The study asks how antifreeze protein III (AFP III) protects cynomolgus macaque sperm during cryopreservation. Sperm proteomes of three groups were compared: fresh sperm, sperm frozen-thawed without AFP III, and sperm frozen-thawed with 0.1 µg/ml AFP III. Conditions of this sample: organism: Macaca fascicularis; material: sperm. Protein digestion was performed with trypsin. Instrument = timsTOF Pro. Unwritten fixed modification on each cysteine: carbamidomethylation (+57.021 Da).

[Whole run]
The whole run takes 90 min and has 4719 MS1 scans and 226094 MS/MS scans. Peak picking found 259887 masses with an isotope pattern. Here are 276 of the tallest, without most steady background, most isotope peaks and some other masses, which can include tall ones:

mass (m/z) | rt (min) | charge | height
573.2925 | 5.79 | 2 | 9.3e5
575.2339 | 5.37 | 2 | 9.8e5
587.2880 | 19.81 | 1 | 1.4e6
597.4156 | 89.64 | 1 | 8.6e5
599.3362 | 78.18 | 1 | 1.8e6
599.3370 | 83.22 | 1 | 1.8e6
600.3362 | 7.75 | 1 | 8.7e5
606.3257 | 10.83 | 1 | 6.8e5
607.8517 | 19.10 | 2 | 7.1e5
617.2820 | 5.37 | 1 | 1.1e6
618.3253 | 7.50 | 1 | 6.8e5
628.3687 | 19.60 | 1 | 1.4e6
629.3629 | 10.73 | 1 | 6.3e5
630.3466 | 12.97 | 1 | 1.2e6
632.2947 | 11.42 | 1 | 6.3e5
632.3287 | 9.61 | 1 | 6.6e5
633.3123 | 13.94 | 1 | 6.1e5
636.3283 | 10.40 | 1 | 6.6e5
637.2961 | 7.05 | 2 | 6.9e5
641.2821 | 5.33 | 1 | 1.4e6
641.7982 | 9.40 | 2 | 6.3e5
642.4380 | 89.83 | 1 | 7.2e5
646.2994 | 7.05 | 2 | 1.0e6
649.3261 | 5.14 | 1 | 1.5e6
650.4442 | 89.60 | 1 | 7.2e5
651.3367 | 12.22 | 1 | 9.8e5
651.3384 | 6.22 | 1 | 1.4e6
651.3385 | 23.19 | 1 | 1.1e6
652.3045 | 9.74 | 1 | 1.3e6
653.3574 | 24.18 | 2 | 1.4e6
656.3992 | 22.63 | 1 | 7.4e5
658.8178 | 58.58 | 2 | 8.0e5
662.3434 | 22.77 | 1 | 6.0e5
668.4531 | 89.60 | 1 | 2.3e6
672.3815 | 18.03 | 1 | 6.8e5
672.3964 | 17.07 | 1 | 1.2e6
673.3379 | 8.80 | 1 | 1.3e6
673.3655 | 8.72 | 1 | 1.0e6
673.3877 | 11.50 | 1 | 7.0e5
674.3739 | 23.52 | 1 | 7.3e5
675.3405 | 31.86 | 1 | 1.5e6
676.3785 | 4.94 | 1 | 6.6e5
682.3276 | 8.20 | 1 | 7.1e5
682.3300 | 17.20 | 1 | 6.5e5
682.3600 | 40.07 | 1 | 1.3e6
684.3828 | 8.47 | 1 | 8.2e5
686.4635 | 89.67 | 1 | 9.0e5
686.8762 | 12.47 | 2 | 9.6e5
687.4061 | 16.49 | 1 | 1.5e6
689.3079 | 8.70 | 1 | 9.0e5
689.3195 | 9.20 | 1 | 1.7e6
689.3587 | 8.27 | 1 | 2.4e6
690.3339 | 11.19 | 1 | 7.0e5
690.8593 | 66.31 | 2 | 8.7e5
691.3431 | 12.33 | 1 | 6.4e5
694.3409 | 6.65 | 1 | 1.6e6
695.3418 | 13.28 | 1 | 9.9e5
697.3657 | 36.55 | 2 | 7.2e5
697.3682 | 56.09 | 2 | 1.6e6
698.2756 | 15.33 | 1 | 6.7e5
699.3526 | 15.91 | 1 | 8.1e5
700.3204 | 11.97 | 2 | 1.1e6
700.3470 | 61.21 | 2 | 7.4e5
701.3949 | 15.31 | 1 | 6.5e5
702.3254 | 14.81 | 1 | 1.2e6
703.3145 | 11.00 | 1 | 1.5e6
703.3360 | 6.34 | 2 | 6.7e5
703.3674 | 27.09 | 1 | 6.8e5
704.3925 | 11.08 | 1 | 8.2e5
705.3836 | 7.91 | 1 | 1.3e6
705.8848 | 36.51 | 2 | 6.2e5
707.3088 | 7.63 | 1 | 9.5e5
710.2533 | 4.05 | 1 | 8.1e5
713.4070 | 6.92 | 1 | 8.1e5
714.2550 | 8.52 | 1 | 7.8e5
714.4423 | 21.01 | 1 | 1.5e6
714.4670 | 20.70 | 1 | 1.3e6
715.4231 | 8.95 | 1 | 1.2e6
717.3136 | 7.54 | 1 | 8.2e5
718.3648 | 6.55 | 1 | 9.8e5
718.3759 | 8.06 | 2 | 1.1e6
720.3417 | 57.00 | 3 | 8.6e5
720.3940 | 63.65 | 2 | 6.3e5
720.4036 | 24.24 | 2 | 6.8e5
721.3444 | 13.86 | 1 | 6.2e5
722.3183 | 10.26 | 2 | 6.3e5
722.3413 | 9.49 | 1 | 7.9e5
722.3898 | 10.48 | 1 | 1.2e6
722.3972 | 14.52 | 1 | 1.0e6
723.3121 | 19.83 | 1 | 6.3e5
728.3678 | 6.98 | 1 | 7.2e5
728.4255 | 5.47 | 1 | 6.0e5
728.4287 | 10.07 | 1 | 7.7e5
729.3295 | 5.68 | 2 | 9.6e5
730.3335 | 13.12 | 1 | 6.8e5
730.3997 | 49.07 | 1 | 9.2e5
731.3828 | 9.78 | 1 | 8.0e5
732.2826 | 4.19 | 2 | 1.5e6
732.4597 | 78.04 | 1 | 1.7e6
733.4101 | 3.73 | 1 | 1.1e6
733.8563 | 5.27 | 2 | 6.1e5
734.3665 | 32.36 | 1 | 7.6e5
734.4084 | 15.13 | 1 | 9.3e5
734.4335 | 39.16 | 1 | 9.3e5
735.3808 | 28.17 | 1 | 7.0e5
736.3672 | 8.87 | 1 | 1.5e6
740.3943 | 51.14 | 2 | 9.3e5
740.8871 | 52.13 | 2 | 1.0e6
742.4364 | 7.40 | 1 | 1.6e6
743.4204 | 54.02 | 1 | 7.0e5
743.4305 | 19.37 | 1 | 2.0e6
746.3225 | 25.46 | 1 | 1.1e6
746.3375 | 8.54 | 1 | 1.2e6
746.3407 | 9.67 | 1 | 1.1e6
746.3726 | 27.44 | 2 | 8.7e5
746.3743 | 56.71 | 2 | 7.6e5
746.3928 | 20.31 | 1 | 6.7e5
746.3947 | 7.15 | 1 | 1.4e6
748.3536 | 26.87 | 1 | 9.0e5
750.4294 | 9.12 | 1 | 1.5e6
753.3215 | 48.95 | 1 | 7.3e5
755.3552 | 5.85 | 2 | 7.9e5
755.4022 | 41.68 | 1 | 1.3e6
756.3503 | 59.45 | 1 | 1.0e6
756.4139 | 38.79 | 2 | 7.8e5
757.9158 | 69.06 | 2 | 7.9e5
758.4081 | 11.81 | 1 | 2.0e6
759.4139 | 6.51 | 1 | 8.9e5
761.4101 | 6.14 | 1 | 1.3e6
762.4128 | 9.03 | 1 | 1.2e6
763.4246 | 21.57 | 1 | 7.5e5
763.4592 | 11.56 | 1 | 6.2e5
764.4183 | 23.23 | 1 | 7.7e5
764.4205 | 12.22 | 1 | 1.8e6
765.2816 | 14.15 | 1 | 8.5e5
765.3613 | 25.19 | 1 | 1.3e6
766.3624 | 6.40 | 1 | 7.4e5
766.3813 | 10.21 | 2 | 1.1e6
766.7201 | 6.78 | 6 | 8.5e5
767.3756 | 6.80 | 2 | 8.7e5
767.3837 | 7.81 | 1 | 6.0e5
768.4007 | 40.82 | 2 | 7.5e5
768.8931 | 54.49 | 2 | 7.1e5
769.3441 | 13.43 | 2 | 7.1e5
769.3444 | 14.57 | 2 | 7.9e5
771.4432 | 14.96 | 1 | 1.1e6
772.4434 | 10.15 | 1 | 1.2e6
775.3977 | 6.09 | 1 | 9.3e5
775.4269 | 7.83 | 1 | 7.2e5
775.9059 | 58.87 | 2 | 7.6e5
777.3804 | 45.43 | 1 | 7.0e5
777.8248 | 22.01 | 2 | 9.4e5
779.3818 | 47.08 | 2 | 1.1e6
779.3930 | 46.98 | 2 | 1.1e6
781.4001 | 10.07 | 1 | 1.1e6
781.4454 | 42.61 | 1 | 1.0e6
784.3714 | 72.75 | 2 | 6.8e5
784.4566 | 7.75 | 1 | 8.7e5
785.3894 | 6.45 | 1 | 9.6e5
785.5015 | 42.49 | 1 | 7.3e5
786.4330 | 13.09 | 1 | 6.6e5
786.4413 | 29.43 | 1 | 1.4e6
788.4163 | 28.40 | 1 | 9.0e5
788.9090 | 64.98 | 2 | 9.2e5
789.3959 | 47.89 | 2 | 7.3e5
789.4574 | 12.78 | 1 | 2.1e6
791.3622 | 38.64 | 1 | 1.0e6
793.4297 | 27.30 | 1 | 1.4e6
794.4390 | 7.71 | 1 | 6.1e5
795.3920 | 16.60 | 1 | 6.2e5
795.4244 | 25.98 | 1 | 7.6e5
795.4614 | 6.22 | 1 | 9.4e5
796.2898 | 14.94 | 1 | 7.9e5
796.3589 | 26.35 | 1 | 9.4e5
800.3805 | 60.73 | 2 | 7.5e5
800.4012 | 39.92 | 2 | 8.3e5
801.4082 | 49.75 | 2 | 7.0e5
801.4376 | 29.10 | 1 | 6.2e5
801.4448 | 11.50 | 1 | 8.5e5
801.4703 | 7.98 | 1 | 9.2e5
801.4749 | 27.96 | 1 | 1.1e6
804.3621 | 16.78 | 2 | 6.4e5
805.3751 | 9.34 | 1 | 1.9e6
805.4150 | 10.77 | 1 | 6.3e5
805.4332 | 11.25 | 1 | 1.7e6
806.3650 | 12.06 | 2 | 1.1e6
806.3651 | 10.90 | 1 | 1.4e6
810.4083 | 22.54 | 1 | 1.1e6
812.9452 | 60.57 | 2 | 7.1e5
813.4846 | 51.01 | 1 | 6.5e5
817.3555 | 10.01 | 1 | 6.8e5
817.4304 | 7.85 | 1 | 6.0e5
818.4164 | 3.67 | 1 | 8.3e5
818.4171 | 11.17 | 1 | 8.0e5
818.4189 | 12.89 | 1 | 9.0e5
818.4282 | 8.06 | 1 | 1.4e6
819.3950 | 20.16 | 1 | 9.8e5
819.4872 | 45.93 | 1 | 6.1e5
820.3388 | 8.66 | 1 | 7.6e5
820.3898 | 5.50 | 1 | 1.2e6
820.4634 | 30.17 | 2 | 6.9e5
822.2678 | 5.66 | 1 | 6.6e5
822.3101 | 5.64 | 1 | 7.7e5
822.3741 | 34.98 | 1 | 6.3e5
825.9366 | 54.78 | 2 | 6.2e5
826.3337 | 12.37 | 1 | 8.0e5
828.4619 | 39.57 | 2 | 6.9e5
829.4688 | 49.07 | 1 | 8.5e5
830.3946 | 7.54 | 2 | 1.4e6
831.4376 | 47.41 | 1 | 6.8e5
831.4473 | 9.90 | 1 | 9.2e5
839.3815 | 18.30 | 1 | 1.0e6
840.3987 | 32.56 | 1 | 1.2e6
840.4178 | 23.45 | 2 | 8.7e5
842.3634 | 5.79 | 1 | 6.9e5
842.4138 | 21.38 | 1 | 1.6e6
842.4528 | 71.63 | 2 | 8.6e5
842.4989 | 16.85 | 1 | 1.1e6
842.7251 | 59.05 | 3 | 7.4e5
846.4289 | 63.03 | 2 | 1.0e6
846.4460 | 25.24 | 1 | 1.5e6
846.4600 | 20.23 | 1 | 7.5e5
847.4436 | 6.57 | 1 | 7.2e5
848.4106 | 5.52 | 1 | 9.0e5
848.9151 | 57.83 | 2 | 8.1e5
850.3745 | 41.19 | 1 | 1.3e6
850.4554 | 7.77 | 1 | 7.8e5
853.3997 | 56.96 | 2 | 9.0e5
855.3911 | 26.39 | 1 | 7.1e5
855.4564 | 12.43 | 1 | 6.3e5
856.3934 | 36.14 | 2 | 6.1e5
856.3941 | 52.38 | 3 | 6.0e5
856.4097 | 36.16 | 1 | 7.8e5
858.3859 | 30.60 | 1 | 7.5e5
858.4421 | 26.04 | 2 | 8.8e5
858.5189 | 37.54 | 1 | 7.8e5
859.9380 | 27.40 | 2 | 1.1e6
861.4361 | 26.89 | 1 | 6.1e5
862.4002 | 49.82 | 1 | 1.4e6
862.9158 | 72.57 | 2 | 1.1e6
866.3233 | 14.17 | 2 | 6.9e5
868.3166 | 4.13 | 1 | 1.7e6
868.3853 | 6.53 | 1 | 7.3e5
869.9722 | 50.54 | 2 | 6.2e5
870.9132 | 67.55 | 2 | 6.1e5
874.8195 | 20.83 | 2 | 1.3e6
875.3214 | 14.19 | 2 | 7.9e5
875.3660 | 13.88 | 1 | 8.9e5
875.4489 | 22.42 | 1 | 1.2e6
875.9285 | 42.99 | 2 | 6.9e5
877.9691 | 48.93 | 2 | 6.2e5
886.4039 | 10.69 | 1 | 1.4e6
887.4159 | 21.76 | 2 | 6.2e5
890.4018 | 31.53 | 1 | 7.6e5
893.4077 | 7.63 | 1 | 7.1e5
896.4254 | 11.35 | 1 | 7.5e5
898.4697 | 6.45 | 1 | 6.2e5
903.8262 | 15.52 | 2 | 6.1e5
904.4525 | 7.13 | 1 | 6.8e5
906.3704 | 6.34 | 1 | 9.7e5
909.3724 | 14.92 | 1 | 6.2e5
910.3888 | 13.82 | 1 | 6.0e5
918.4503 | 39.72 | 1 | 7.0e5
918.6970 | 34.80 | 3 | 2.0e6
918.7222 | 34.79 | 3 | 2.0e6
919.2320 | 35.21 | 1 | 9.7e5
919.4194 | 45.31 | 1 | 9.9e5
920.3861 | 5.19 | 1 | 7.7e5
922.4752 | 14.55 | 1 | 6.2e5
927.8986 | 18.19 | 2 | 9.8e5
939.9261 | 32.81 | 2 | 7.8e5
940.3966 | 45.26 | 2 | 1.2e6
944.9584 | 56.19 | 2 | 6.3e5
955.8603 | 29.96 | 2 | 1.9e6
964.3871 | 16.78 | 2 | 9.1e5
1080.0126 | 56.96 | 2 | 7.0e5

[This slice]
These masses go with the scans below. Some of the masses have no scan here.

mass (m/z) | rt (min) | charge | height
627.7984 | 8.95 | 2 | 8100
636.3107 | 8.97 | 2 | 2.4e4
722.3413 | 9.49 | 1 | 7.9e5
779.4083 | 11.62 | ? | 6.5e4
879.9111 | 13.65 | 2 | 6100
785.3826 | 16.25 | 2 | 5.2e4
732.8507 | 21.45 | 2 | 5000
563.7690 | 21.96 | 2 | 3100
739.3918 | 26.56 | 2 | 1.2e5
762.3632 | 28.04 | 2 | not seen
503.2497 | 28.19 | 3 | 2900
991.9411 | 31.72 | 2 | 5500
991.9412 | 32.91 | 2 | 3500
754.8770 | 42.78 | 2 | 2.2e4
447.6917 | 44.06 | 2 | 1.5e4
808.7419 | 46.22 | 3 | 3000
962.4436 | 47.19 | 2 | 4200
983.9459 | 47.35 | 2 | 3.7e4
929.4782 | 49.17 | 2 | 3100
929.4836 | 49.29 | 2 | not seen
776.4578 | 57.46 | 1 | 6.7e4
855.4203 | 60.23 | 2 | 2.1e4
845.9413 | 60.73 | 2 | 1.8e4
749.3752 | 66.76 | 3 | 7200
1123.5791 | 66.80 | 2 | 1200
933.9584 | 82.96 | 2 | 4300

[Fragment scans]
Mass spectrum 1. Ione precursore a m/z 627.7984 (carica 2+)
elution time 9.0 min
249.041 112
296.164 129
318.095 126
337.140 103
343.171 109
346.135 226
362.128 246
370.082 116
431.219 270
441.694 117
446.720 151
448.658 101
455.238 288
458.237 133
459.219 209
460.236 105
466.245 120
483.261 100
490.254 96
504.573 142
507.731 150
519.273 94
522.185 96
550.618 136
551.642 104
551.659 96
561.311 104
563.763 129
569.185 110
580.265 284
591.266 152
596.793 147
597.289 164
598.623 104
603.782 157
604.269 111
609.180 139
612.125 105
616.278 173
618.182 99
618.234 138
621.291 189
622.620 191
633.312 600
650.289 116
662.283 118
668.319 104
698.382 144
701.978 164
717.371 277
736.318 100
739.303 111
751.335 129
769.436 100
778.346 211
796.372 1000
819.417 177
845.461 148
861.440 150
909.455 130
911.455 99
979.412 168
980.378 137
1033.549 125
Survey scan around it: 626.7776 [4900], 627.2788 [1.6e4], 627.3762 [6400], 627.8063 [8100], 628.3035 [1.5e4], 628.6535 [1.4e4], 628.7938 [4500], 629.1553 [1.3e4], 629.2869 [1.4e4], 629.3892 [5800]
Candidate sequences: {"[-17.0265]-QSFLYNEDKK": 0.90}
Fragment ions: 346.135 -> b3 | 446.720 -> y7-NH3++ | 459.219 -> b4 | 519.273 -> y4 | 563.763 -> y9-NH3++ | 604.269 -> b5-H2O | 633.312 -> y5 | 736.318 -> b6 | 796.372 -> y6 | 909.455 -> y7 | 980.378 -> b8

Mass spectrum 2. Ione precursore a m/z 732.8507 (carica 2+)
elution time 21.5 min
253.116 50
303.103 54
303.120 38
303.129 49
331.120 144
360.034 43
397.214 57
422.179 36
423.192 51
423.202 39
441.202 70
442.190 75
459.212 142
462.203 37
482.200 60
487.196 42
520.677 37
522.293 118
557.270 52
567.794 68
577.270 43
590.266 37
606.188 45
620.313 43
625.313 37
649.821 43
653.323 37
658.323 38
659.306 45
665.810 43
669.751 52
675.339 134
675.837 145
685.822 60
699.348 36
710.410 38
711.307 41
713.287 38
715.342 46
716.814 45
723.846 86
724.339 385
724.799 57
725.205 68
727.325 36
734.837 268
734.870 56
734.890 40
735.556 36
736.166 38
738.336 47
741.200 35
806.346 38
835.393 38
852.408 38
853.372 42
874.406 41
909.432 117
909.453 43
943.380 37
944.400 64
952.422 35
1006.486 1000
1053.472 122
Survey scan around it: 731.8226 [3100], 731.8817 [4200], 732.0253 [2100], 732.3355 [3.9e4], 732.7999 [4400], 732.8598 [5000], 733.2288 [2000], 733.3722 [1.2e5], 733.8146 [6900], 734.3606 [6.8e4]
Candidate sequences: {"DTNKPGNTDFSIR": 0.99}
Fragment ions: 303.129 -> a3 | 331.120 -> b3 | 397.214 -> int(NKPG) | 441.202 -> b4-H2O | 442.190 -> b4-NH3 | 459.212 -> b4 | 522.293 -> y4 | 567.794 -> y10++ | 620.313 -> y5-NH3 | 675.339 -> y12++ | 675.837 -> y12++ isotope | 723.846 -> parent-H2O++ | 724.339 -> parent-NH3++ | 727.325 -> b7 | 835.393 -> y7-NH3 | 852.408 -> y7 | 909.453 -> y8 | 1006.486 -> y9

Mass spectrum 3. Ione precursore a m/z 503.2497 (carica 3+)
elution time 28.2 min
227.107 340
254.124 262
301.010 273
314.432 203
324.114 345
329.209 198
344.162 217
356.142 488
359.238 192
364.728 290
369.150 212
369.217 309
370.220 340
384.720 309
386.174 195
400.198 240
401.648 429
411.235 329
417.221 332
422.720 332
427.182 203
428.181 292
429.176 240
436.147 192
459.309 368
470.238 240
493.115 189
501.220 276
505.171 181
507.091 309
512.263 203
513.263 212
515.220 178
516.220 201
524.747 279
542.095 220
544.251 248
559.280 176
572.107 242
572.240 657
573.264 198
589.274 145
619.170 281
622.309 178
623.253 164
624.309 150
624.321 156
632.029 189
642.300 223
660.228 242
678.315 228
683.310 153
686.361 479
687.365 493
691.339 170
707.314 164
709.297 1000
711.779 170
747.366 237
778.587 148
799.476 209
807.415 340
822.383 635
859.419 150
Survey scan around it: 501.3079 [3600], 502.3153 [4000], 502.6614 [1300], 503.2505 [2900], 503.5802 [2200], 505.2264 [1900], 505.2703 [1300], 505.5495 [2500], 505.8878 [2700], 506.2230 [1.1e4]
Candidate sequences: no peptide assigned

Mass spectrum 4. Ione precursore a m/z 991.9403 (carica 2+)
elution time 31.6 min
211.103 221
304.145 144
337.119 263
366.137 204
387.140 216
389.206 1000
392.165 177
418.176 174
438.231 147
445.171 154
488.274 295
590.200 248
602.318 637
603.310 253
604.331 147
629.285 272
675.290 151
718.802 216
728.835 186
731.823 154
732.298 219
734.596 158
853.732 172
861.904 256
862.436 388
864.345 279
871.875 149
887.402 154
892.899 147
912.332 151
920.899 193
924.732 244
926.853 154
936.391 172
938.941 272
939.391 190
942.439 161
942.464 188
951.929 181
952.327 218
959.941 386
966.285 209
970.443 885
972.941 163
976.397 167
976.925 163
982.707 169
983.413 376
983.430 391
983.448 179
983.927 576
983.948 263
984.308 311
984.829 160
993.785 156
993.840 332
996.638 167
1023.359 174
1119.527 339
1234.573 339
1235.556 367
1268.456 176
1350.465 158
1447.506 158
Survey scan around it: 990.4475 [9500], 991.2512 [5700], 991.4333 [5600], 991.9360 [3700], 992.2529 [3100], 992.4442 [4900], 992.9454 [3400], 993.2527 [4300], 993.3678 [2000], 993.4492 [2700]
Candidate sequences: {"MSMK[+43.0058]EVDEQM[+15.9949]LNVQNK": 0.30, "another sequence or form": 0.70}
Fragment ions: 389.206 -> y3 | 488.274 -> y4 | 602.318 -> y5 | 731.823 -> y12++ | 732.298 -> b6-NH3 | 862.436 -> y7 | 864.345 -> b7 | 959.941 -> parent-CH4SO++ | 983.430 -> parent-NH3++ | 983.927 -> parent-NH3++ isotope | 1119.527 -> y9 | 1234.573 -> y10 | 1268.456 -> b10

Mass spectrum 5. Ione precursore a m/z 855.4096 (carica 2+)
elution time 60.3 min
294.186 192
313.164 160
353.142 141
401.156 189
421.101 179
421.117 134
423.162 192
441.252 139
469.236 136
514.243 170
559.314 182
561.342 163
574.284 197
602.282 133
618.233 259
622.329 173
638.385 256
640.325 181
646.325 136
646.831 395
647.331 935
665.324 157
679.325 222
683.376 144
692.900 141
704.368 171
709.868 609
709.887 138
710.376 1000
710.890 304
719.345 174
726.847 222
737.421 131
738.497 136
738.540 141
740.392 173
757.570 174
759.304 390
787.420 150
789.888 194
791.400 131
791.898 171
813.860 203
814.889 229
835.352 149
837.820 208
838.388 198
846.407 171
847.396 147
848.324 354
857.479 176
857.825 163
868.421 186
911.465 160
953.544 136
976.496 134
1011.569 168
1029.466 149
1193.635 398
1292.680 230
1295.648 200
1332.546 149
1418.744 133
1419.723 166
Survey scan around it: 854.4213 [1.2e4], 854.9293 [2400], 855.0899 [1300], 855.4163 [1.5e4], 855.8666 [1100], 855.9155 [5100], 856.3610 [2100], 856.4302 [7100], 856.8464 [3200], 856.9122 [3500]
Candidate sequences: {"MCPQEIVDYIADKK": 0.55, "another sequence or form": 0.45}
Fragment ions: 709.887 -> y12++ | 737.421 -> y6 | 759.304 -> b6 | 789.888 -> y13++ | 846.407 -> parent-H2O++ | 1193.635 -> y10 | 1418.744 -> y12

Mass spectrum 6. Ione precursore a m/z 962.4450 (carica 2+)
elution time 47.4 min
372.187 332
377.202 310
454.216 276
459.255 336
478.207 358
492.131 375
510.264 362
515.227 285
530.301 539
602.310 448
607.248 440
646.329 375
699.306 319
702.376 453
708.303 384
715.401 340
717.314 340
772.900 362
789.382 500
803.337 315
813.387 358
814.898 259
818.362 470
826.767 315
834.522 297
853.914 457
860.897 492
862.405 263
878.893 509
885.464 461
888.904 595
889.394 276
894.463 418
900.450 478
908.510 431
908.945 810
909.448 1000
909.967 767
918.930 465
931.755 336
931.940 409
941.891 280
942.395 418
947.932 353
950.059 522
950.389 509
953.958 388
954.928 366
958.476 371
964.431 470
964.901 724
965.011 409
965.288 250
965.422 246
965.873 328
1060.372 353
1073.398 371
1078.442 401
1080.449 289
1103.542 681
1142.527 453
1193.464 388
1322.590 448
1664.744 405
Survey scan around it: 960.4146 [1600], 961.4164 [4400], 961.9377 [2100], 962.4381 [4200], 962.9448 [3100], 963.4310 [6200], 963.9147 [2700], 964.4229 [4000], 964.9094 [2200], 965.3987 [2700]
Candidate sequences: {"MSMKEVDEQMLNVQNK": 0.99}
Fragment ions: 372.187 -> y3-NH3 | 478.207 -> b4 | 602.310 -> y5 | 607.248 -> b5 | 715.401 -> y6 | 803.337 -> b7-H2O | 889.394 -> b15++ | 950.389 -> b8 | 1078.442 -> b9 | 1103.542 -> y9 | 1322.590 -> b11

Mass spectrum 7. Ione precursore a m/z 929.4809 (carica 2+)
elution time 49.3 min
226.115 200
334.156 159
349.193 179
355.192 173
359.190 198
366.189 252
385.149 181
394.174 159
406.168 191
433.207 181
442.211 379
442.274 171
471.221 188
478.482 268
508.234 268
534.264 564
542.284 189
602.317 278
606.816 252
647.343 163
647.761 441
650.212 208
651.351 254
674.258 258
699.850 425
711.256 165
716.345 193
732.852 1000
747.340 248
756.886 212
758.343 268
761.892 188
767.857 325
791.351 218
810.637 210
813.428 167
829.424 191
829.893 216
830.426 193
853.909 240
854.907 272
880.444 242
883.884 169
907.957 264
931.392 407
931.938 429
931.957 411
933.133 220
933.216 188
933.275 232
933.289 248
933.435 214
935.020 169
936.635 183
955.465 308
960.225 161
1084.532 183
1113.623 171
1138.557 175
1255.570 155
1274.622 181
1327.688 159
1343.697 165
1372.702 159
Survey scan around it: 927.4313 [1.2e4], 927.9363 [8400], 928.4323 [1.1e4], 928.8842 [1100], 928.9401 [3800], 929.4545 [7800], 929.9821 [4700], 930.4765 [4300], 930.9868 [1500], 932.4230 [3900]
Candidate sequences: {"SLFWLQKPLEEQPDK": 0.90}
Fragment ions: 359.190 -> y3 | 534.264 -> b4 | 542.284 -> y9++ | 647.343 -> b5 | 829.424 -> y13++ | 955.465 -> y8 | 1113.623 -> b9

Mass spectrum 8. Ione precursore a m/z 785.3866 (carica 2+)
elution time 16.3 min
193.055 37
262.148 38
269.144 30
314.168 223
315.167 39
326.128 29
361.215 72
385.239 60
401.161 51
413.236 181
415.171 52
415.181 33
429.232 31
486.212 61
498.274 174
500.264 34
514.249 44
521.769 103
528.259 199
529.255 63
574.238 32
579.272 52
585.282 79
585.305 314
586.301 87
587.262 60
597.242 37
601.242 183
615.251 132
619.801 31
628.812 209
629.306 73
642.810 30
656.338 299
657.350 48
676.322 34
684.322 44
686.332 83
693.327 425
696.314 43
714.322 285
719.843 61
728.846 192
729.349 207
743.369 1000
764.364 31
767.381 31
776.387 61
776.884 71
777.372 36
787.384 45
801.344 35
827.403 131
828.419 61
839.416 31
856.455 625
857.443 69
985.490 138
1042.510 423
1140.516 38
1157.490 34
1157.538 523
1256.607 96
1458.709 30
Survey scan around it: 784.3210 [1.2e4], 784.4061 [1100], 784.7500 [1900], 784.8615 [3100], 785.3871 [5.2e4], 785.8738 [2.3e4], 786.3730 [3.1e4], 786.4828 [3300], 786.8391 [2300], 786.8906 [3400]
Candidate sequences: {"IAEVDGEISASHVSR": 0.99}
Fragment ions: 262.148 -> y2 | 314.168 -> b3 | 361.215 -> y3 | 385.239 -> a4 | 401.161 -> int(EVDG) | 413.236 -> b4 | 415.181 -> int(AEVD) | 498.274 -> y4 | 500.264 -> a5 | 521.769 -> y10++ | 528.259 -> b5 | 579.272 -> y11++ | 585.282 -> b6 | 585.305 -> y5 | 619.801 -> y12-H2O++ | 628.812 -> y12++ | 656.338 -> y6 | 684.322 -> y13-H2O++ | 686.332 -> a7 | 693.327 -> y13++ | 696.314 -> b7-H2O | 714.322 -> b7 | 719.843 -> y14-H2O++ | 728.846 -> y14++ | 729.349 -> y14++ isotope | 743.369 -> y7 | 776.387 -> parent-H2O++ | 776.884 -> parent-NH3++ | 827.403 -> b8 | 839.416 -> y8-NH3 | 856.455 -> y8 | 1042.510 -> y10 | 1140.516 -> y11-NH3 | 1157.538 -> y11 | 1256.607 -> y12

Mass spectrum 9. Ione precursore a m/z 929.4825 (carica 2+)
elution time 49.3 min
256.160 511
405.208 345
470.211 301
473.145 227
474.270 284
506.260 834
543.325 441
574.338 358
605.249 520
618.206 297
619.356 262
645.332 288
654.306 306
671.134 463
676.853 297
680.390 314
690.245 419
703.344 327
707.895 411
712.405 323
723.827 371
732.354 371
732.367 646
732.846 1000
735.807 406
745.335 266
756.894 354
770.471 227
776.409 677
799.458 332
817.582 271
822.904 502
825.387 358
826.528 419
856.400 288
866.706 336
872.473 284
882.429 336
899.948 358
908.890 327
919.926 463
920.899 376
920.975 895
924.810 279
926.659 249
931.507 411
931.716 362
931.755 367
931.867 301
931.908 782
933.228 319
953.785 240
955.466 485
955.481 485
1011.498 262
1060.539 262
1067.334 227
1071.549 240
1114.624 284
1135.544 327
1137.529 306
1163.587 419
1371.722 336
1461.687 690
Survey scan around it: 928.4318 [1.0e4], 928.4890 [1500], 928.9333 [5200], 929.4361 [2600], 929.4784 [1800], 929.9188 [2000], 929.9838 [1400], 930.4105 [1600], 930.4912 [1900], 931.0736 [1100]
Candidate sequences: {"SLFWLQKPLEEQPDK": 0.60, "another sequence or form": 0.40}
Fragment ions: 745.335 -> y6 | 920.975 -> parent-NH3++ | 955.466 -> y8 | 1371.722 -> b11

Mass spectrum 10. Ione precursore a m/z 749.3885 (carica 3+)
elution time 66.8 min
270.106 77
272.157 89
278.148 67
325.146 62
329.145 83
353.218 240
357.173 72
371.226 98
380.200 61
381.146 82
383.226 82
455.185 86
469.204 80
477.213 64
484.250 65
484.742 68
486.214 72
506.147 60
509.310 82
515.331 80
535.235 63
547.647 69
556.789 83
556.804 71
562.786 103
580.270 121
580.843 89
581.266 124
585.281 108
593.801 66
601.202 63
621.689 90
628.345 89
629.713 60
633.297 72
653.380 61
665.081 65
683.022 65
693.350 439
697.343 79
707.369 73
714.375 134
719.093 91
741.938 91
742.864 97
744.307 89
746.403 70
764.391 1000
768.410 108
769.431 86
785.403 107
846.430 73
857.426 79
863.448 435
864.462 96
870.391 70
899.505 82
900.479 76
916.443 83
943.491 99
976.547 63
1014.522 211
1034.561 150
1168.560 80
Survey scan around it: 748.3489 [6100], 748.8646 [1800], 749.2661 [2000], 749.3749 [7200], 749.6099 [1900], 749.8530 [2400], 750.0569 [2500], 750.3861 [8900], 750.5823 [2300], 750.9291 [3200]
Candidate sequences: {"ALSVVSNNIEGEGLVALSQSMK": 0.90}
Fragment ions: 272.157 -> b3 | 278.148 -> y2 | 353.218 -> b4-H2O | 357.173 -> int(NIE) | 371.226 -> b4 | 580.270 -> y5 | 693.350 -> y6 | 764.391 -> y7 | 785.403 -> b8 | 846.430 -> y8-NH3 | 863.448 -> y8 | 976.547 -> y9

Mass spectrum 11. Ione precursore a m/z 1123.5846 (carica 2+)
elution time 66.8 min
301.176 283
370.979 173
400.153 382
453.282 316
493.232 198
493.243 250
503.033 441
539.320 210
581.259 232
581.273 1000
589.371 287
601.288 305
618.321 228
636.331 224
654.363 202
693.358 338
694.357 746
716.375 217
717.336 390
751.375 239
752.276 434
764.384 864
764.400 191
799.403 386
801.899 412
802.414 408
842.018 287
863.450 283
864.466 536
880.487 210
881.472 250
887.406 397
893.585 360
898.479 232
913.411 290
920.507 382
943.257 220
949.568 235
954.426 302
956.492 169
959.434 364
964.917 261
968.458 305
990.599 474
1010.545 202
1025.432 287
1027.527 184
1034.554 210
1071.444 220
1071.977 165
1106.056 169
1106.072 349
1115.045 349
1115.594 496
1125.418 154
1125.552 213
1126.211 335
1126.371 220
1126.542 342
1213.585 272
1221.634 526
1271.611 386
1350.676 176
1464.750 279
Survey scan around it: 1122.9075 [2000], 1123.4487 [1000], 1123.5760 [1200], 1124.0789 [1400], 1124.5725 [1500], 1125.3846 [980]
Same neutral mass as scan 10, in a different charge state and at about the same time. Recurring here: scan 10's y6, y7 and y8.
Candidate sequences: {"ALSVVSNNIEGEGLVALSQSMK": 0.90}
Fragment ions: 493.243 -> y4 | 539.320 -> b6-H2O | 693.358 -> y6 | 764.400 -> y7 | 863.450 -> y8 | 880.487 -> b9-H2O | 881.472 -> b9-NH3 | 898.479 -> b9 | 1027.527 -> b10 | 1115.045 -> parent-NH3++ | 1213.585 -> b12 | 1464.750 -> b15-H2O

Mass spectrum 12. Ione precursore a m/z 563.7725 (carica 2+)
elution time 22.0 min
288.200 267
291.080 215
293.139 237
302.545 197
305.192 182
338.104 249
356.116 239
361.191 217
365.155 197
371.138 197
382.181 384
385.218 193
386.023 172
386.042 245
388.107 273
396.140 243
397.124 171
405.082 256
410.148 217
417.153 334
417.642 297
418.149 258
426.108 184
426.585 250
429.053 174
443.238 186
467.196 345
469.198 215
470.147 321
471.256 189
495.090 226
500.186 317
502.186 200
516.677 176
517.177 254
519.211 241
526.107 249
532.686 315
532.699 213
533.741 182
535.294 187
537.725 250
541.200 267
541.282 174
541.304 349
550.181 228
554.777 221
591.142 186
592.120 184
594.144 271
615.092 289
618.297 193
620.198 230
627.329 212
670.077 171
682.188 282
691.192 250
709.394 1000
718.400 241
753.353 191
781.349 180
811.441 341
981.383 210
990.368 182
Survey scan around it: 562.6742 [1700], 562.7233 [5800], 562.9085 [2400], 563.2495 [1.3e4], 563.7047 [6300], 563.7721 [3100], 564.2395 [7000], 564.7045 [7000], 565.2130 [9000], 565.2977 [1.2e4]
Candidate sequences: {"SDNTPAGVTHK": 0.30, "another sequence or form": 0.70}
Fragment ions: 385.218 -> y3 | 418.149 -> b4 | 541.304 -> y5 | 554.777 -> parent-H2O++ | 709.394 -> y7

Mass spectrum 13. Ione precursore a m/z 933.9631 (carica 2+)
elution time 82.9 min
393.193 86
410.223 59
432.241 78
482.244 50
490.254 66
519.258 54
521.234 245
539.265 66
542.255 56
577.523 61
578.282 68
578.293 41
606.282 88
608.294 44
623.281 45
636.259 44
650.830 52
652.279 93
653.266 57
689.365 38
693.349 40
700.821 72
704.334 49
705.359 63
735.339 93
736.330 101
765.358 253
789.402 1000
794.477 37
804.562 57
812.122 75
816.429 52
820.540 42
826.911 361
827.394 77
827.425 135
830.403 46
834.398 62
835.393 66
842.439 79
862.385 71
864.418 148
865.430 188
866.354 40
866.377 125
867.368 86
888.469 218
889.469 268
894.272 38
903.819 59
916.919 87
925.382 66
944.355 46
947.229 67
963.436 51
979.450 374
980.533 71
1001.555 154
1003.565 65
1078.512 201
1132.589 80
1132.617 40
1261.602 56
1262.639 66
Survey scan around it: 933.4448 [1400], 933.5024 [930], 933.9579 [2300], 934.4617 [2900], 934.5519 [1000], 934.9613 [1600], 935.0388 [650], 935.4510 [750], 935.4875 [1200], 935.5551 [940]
Candidate sequences: {"DVPFFEMLVPTTDTVR": 0.90}
Fragment ions: 490.254 -> y4 | 521.234 -> int(PFFE) | 578.293 -> a5 | 606.282 -> b5 | 735.339 -> b6 | 765.358 -> int(PFFEML) | 789.402 -> y7 | 826.911 -> y14++ | 866.377 -> b7 | 888.469 -> y8 | 979.450 -> b8 | 1001.555 -> y9 | 1078.512 -> b9 | 1132.617 -> y10

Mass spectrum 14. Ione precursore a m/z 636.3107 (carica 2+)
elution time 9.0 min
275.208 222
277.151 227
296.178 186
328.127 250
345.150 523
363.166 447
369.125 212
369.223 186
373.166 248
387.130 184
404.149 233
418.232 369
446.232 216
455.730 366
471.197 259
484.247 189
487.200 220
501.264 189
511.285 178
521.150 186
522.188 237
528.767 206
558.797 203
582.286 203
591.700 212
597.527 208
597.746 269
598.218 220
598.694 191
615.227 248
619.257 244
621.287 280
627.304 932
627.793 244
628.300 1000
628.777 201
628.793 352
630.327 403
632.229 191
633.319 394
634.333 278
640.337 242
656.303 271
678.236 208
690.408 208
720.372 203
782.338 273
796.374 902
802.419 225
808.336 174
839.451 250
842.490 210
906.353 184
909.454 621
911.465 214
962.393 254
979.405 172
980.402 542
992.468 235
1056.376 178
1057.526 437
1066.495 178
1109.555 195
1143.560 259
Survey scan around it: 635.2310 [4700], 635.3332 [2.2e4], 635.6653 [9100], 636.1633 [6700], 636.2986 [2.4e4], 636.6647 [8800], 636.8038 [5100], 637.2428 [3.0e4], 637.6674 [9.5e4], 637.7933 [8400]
Compared with scan 1, this peptide measures about 17.02 Da heavier. The peaks in common include that scan's y5, y6 and y7. Shifted by that mass: that scan's b3 to 363.166.
Candidate sequences: {"QSFLYNEDKK": 0.99}
Fragment ions: 275.208 -> y2 | 345.150 -> b3-H2O | 363.166 -> b3 | 373.166 -> int(EDK) | 446.232 -> y7-H2O++ | 501.264 -> y4-H2O | 528.767 -> y8++ | 621.287 -> b5-H2O | 627.304 -> parent-H2O++ | 627.793 -> parent-NH3++ | 633.319 -> y5 | 796.374 -> y6 | 909.454 -> y7 | 979.405 -> b8-H2O | 980.402 -> b8-NH3 | 1143.560 -> y9

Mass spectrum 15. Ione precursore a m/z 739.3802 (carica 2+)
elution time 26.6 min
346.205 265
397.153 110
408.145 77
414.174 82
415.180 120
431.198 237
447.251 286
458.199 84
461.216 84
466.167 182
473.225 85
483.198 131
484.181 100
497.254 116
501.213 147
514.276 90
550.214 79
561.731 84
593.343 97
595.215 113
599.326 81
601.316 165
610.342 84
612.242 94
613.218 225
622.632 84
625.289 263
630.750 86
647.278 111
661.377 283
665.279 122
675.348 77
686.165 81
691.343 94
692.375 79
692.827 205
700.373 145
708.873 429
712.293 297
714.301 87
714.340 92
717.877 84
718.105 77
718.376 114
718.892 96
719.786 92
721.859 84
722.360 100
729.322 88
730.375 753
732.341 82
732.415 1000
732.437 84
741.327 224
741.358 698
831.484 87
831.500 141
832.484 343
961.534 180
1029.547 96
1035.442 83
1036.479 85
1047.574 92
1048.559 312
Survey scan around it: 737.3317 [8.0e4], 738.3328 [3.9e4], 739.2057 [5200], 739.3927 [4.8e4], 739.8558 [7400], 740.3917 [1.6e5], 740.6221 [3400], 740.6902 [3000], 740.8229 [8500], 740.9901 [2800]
Candidate sequences: {"QMK[+43.0058]SEVATLTAAGK": 0.80, "[+43.0058]-QMKSEVATLTAAGK": 0.05}
Fragment ions (top candidate): 346.205 -> y4 | 414.174 -> b3-NH3 | 431.198 -> b3 | 447.251 -> y5 | 501.213 -> b4-NH3 | 601.316 -> y12-NH3++ | 647.278 -> b5 | 661.377 -> y7 | 675.348 -> y13++ | 729.322 -> b6-NH3 | 730.375 -> parent-H2O++ | 732.415 -> y8 | 831.500 -> y9 | 1029.547 -> y11-H2O | 1047.574 -> y11

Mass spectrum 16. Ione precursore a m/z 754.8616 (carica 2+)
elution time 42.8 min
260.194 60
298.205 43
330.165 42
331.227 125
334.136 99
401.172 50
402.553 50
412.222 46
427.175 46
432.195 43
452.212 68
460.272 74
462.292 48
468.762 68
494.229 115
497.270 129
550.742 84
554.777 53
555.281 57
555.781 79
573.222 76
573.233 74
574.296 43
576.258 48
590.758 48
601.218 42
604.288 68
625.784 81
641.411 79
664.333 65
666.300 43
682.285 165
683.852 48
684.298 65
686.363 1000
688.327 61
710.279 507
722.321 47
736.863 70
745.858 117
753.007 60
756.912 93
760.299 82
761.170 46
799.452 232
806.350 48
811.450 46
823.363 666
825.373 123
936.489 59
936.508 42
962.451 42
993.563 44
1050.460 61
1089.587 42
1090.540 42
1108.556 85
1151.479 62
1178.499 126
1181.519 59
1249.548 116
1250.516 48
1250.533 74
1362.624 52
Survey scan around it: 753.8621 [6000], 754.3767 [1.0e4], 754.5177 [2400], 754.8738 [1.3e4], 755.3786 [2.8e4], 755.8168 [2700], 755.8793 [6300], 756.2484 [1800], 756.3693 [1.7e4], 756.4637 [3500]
Candidate sequences: {"[-17.0265]-QAFADGHLPEEALK": 0.99}
Fragment ions: 260.194 -> y2 | 331.227 -> y3 | 334.136 -> int(FAD) | 401.172 -> b4 | 460.272 -> y4 | 468.762 -> y8++ | 497.270 -> y9++ | 554.777 -> y10++ | 555.281 -> y10++ isotope | 555.781 -> y10++ 2nd isotope | 573.233 -> b6 | 682.285 -> a7 | 686.363 -> y6 | 710.279 -> b7 | 745.858 -> parent-H2O++ | 799.452 -> y7 | 806.350 -> b8-NH3 | 823.363 -> b8 | 936.508 -> y8 | 1090.540 -> y10-H2O | 1108.556 -> y10 | 1178.499 -> b11 | 1249.548 -> b12 | 1362.624 -> b13

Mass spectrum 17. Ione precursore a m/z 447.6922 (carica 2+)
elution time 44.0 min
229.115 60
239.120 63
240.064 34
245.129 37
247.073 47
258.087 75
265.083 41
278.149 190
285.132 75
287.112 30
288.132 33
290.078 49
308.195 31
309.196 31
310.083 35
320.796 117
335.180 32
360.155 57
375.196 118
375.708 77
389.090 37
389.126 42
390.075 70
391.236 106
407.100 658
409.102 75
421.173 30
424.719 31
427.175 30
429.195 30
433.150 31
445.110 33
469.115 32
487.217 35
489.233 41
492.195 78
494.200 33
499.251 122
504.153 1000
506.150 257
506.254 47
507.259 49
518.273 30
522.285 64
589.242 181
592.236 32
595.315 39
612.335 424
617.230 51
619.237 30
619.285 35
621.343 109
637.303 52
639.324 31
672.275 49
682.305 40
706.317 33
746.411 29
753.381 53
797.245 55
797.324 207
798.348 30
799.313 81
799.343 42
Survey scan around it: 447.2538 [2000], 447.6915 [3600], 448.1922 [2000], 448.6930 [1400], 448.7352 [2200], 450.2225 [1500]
Candidate sequences: {"PCMDIMK": 0.95}
Fragment ions: 258.087 -> b2 | 278.149 -> y2 | 360.155 -> int(MDI) | 389.126 -> b3 | 391.236 -> y3 | 407.100 -> int(CMD) | 489.233 -> y4-NH3 | 504.153 -> b4 | 506.254 -> y4 | 589.242 -> a5 | 617.230 -> b5 | 619.285 -> y5-H2O | 637.303 -> y5 | 797.324 -> y6

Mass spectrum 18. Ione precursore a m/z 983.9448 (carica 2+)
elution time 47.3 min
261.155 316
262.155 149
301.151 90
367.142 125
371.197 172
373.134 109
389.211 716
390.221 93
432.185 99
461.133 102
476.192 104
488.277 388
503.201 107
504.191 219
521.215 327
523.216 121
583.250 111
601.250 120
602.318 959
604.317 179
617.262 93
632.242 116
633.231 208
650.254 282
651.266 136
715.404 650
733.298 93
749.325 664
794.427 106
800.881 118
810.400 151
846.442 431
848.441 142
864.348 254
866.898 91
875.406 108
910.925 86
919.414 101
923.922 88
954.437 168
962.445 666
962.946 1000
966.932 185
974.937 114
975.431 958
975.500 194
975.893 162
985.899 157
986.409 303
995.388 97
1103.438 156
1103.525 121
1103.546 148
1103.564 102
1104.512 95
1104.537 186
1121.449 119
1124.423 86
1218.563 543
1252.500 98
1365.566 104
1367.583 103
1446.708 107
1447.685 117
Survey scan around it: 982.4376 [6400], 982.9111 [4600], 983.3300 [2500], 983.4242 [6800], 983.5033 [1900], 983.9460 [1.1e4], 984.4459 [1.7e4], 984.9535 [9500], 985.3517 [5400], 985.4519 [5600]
Relative to scan 6, this peptide measures about 43.00 Da heavier. Shared peaks include that scan's y5, y6 and y9. Moved by the same mass: that scan's b4 to 521.215, b5 to 650.254, b9 to 1121.449, b11 to 1365.566.
Candidate sequences: {"[+43.0058]-MSMKEVDEQMLNVQNK": 0.50, "MSMK[+43.0058]EVDEQMLNVQNK": 0.35, "another sequence or form": 0.15}
Fragment ions (top candidate): 261.155 -> y2 | 373.134 -> int(DEQ) | 389.211 -> y3 | 488.277 -> y4 | 503.201 -> b4-H2O | 504.191 -> b4-NH3 | 521.215 -> b4 | 602.318 -> y5 | 632.242 -> b5-H2O | 633.231 -> b5-NH3 | 650.254 -> b5 | 715.404 -> y6 | 749.325 -> b6 | 846.442 -> y7 | 864.348 -> b7 | 974.937 -> parent-H2O++ | 975.431 -> parent-NH3++ | 1103.438 -> b9-H2O | 1103.546 -> y9 | 1121.449 -> b9 | 1218.563 -> y10 | 1252.500 -> b10 | 1365.566 -> b11

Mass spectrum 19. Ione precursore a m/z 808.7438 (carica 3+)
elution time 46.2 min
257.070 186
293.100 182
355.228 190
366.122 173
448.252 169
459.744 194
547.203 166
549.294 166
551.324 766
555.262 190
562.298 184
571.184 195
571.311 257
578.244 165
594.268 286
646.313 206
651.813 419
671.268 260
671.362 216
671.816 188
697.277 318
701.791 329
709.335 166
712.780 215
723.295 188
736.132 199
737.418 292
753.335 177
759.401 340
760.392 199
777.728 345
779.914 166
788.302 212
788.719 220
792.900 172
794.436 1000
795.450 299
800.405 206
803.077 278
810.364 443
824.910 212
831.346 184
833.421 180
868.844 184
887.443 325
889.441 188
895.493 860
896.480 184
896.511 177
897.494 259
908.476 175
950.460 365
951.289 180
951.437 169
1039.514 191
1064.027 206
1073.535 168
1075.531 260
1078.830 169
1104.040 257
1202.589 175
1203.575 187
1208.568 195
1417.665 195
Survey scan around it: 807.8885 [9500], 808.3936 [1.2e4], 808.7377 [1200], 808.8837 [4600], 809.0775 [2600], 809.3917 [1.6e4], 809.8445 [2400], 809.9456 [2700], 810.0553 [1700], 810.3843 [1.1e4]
Candidate sequences: {"LPSGQYLQGEEVDLTGSVPVHAK": 0.99}
Fragment ions: 448.252 -> y9++ | 551.324 -> y5 | 562.298 -> y11++ | 646.313 -> b6 | 737.418 -> y7 | 759.401 -> b7 | 760.392 -> y15-H2O++ | 794.436 -> y8 | 803.077 -> parent-NH3+++ | 824.910 -> y16-NH3++ | 833.421 -> y16++ | 887.443 -> b8 | 895.493 -> y9 | 1064.027 -> y20++ | 1073.535 -> b10 | 1104.040 -> b21++ | 1202.589 -> b11

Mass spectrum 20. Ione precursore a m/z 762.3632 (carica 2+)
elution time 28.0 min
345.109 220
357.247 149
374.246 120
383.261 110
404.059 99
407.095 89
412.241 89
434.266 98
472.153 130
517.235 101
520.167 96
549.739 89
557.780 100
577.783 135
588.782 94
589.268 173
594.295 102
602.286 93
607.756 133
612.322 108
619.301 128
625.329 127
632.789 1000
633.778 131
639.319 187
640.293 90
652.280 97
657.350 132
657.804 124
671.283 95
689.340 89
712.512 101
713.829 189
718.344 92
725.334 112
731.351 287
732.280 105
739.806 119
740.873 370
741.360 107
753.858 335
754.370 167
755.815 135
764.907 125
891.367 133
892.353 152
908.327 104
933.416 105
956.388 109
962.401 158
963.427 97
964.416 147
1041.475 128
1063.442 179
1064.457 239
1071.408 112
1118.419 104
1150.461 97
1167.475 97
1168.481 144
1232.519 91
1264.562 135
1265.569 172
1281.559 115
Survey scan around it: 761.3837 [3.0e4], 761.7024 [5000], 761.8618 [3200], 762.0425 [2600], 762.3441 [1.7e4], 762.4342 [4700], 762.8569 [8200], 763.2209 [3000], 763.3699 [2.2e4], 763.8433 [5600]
Candidate sequences: {"LALYTACGGMNPQK": 0.60, "another sequence or form": 0.40}
Fragment ions: 731.351 -> y7 | 753.858 -> parent-NH3++ | 891.367 -> y8 | 962.401 -> y9

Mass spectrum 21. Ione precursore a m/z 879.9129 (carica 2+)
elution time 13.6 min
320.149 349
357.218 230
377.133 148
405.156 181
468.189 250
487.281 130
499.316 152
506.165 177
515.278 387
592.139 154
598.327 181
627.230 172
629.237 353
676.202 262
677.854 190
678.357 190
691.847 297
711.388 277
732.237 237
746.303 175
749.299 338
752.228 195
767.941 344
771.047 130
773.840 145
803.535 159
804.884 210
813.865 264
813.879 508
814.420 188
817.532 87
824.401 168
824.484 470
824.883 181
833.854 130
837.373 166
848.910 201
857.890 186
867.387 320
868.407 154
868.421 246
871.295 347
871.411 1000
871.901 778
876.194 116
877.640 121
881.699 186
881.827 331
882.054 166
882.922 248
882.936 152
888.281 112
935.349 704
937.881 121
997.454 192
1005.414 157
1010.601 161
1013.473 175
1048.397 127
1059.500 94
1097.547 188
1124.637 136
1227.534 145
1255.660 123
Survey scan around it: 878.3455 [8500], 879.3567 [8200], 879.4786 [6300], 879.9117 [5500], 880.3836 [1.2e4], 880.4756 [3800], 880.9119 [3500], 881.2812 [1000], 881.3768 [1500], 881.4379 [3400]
Candidate sequences: {"KLDGTPVIKGDEEEDN": 0.90}
Fragment ions: 357.218 -> b3 | 377.133 -> y3 | 468.189 -> y8++ | 506.165 -> y4 | 515.278 -> b5 | 732.237 -> y6-H2O | 804.884 -> b15-H2O++ | 824.484 -> b8 | 871.411 -> parent-NH3++ | 935.349 -> y8 | 1124.637 -> b11 | 1227.534 -> y11-NH3

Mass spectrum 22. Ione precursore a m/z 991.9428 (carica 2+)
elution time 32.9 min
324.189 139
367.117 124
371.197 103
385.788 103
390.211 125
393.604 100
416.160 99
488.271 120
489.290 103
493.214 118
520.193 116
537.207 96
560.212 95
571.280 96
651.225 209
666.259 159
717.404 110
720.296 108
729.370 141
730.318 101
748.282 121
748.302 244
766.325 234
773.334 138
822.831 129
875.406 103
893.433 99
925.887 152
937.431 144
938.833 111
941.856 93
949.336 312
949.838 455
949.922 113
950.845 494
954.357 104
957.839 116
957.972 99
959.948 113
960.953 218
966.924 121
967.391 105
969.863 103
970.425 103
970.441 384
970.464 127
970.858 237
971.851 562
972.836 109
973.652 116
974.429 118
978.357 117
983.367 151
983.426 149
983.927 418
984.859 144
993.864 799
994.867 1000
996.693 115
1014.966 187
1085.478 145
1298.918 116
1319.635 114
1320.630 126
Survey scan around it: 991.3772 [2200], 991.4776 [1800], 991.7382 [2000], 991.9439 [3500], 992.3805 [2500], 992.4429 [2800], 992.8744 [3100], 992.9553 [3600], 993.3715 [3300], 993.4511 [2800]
Candidate sequences: unidentified

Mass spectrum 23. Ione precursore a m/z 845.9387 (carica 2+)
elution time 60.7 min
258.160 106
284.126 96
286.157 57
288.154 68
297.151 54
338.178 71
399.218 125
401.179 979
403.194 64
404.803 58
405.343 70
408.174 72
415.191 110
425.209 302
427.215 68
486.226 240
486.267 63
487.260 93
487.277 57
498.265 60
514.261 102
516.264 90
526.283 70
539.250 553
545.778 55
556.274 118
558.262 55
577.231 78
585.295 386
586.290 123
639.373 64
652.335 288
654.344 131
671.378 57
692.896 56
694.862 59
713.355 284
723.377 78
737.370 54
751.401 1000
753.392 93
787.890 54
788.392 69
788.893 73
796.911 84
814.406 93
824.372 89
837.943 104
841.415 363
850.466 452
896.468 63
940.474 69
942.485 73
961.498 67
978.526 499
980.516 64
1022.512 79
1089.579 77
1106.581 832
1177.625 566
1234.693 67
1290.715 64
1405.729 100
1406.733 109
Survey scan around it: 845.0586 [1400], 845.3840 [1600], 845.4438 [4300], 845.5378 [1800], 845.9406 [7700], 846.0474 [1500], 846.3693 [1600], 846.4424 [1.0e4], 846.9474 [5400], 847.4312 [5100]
Candidate sequences: {"VWDLAQQVVLNSYR": 0.99}
Fragment ions: 258.160 -> a2 | 286.157 -> b2 | 338.178 -> y2 | 401.179 -> b3 | 415.191 -> int(WDL) | 425.209 -> y3 | 486.226 -> int(WDLA) | 486.267 -> a4 | 514.261 -> b4 | 539.250 -> y4 | 585.295 -> b5 | 652.335 -> y5 | 694.862 -> y12-NH3++ | 713.355 -> b6 | 751.401 -> y6 | 787.890 -> y13-NH3++ | 788.392 -> y13-NH3++ isotope | 788.893 -> y13-NH3++ 2nd isotope | 824.372 -> b7-NH3 | 841.415 -> b7 | 850.466 -> y7 | 940.474 -> b8 | 961.498 -> y8-NH3 | 978.526 -> y8 | 1022.512 -> b9-NH3 | 1106.581 -> y9 | 1177.625 -> y10 | 1290.715 -> y11 | 1405.729 -> y12 | 1406.733 -> y12 isotope

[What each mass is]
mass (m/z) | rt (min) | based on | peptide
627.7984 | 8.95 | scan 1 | [-17.0265]-QSFLYNEDKK
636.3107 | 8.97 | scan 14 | QSFLYNEDKK
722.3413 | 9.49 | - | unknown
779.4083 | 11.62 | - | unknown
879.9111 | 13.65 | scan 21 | KLDGTPVIKGDEEEDN
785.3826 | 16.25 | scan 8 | IAEVDGEISASHVSR
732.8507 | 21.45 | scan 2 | DTNKPGNTDFSIR
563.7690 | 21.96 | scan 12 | SDNTPAGVTHK (only a guess)
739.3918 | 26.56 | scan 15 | QMK[+43.0058]SEVATLTAAGK (site uncertain)
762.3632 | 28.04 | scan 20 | LALYTACGGMNPQK (uncertain)
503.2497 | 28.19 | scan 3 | unknown
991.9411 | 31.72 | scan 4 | MSMK[+43.0058]EVDEQM[+15.9949]LNVQNK (only a guess)
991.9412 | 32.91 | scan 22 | unknown
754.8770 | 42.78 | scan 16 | [-17.0265]-QAFADGHLPEEALK
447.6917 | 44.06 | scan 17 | PCMDIMK
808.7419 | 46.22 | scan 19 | LPSGQYLQGEEVDLTGSVPVHAK
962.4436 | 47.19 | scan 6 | MSMKEVDEQMLNVQNK
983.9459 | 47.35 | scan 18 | [+43.0058]-MSMKEVDEQMLNVQNK (site uncertain)
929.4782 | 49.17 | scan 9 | SLFWLQKPLEEQPDK (uncertain)
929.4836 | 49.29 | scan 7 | SLFWLQKPLEEQPDK
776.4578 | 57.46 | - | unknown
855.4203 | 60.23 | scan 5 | MCPQEIVDYIADKK (uncertain)
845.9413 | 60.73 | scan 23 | VWDLAQQVVLNSYR
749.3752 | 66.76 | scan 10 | ALSVVSNNIEGEGLVALSQSMK
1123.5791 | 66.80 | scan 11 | ALSVVSNNIEGEGLVALSQSMK
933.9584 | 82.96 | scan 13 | DVPFFEMLVPTTDTVR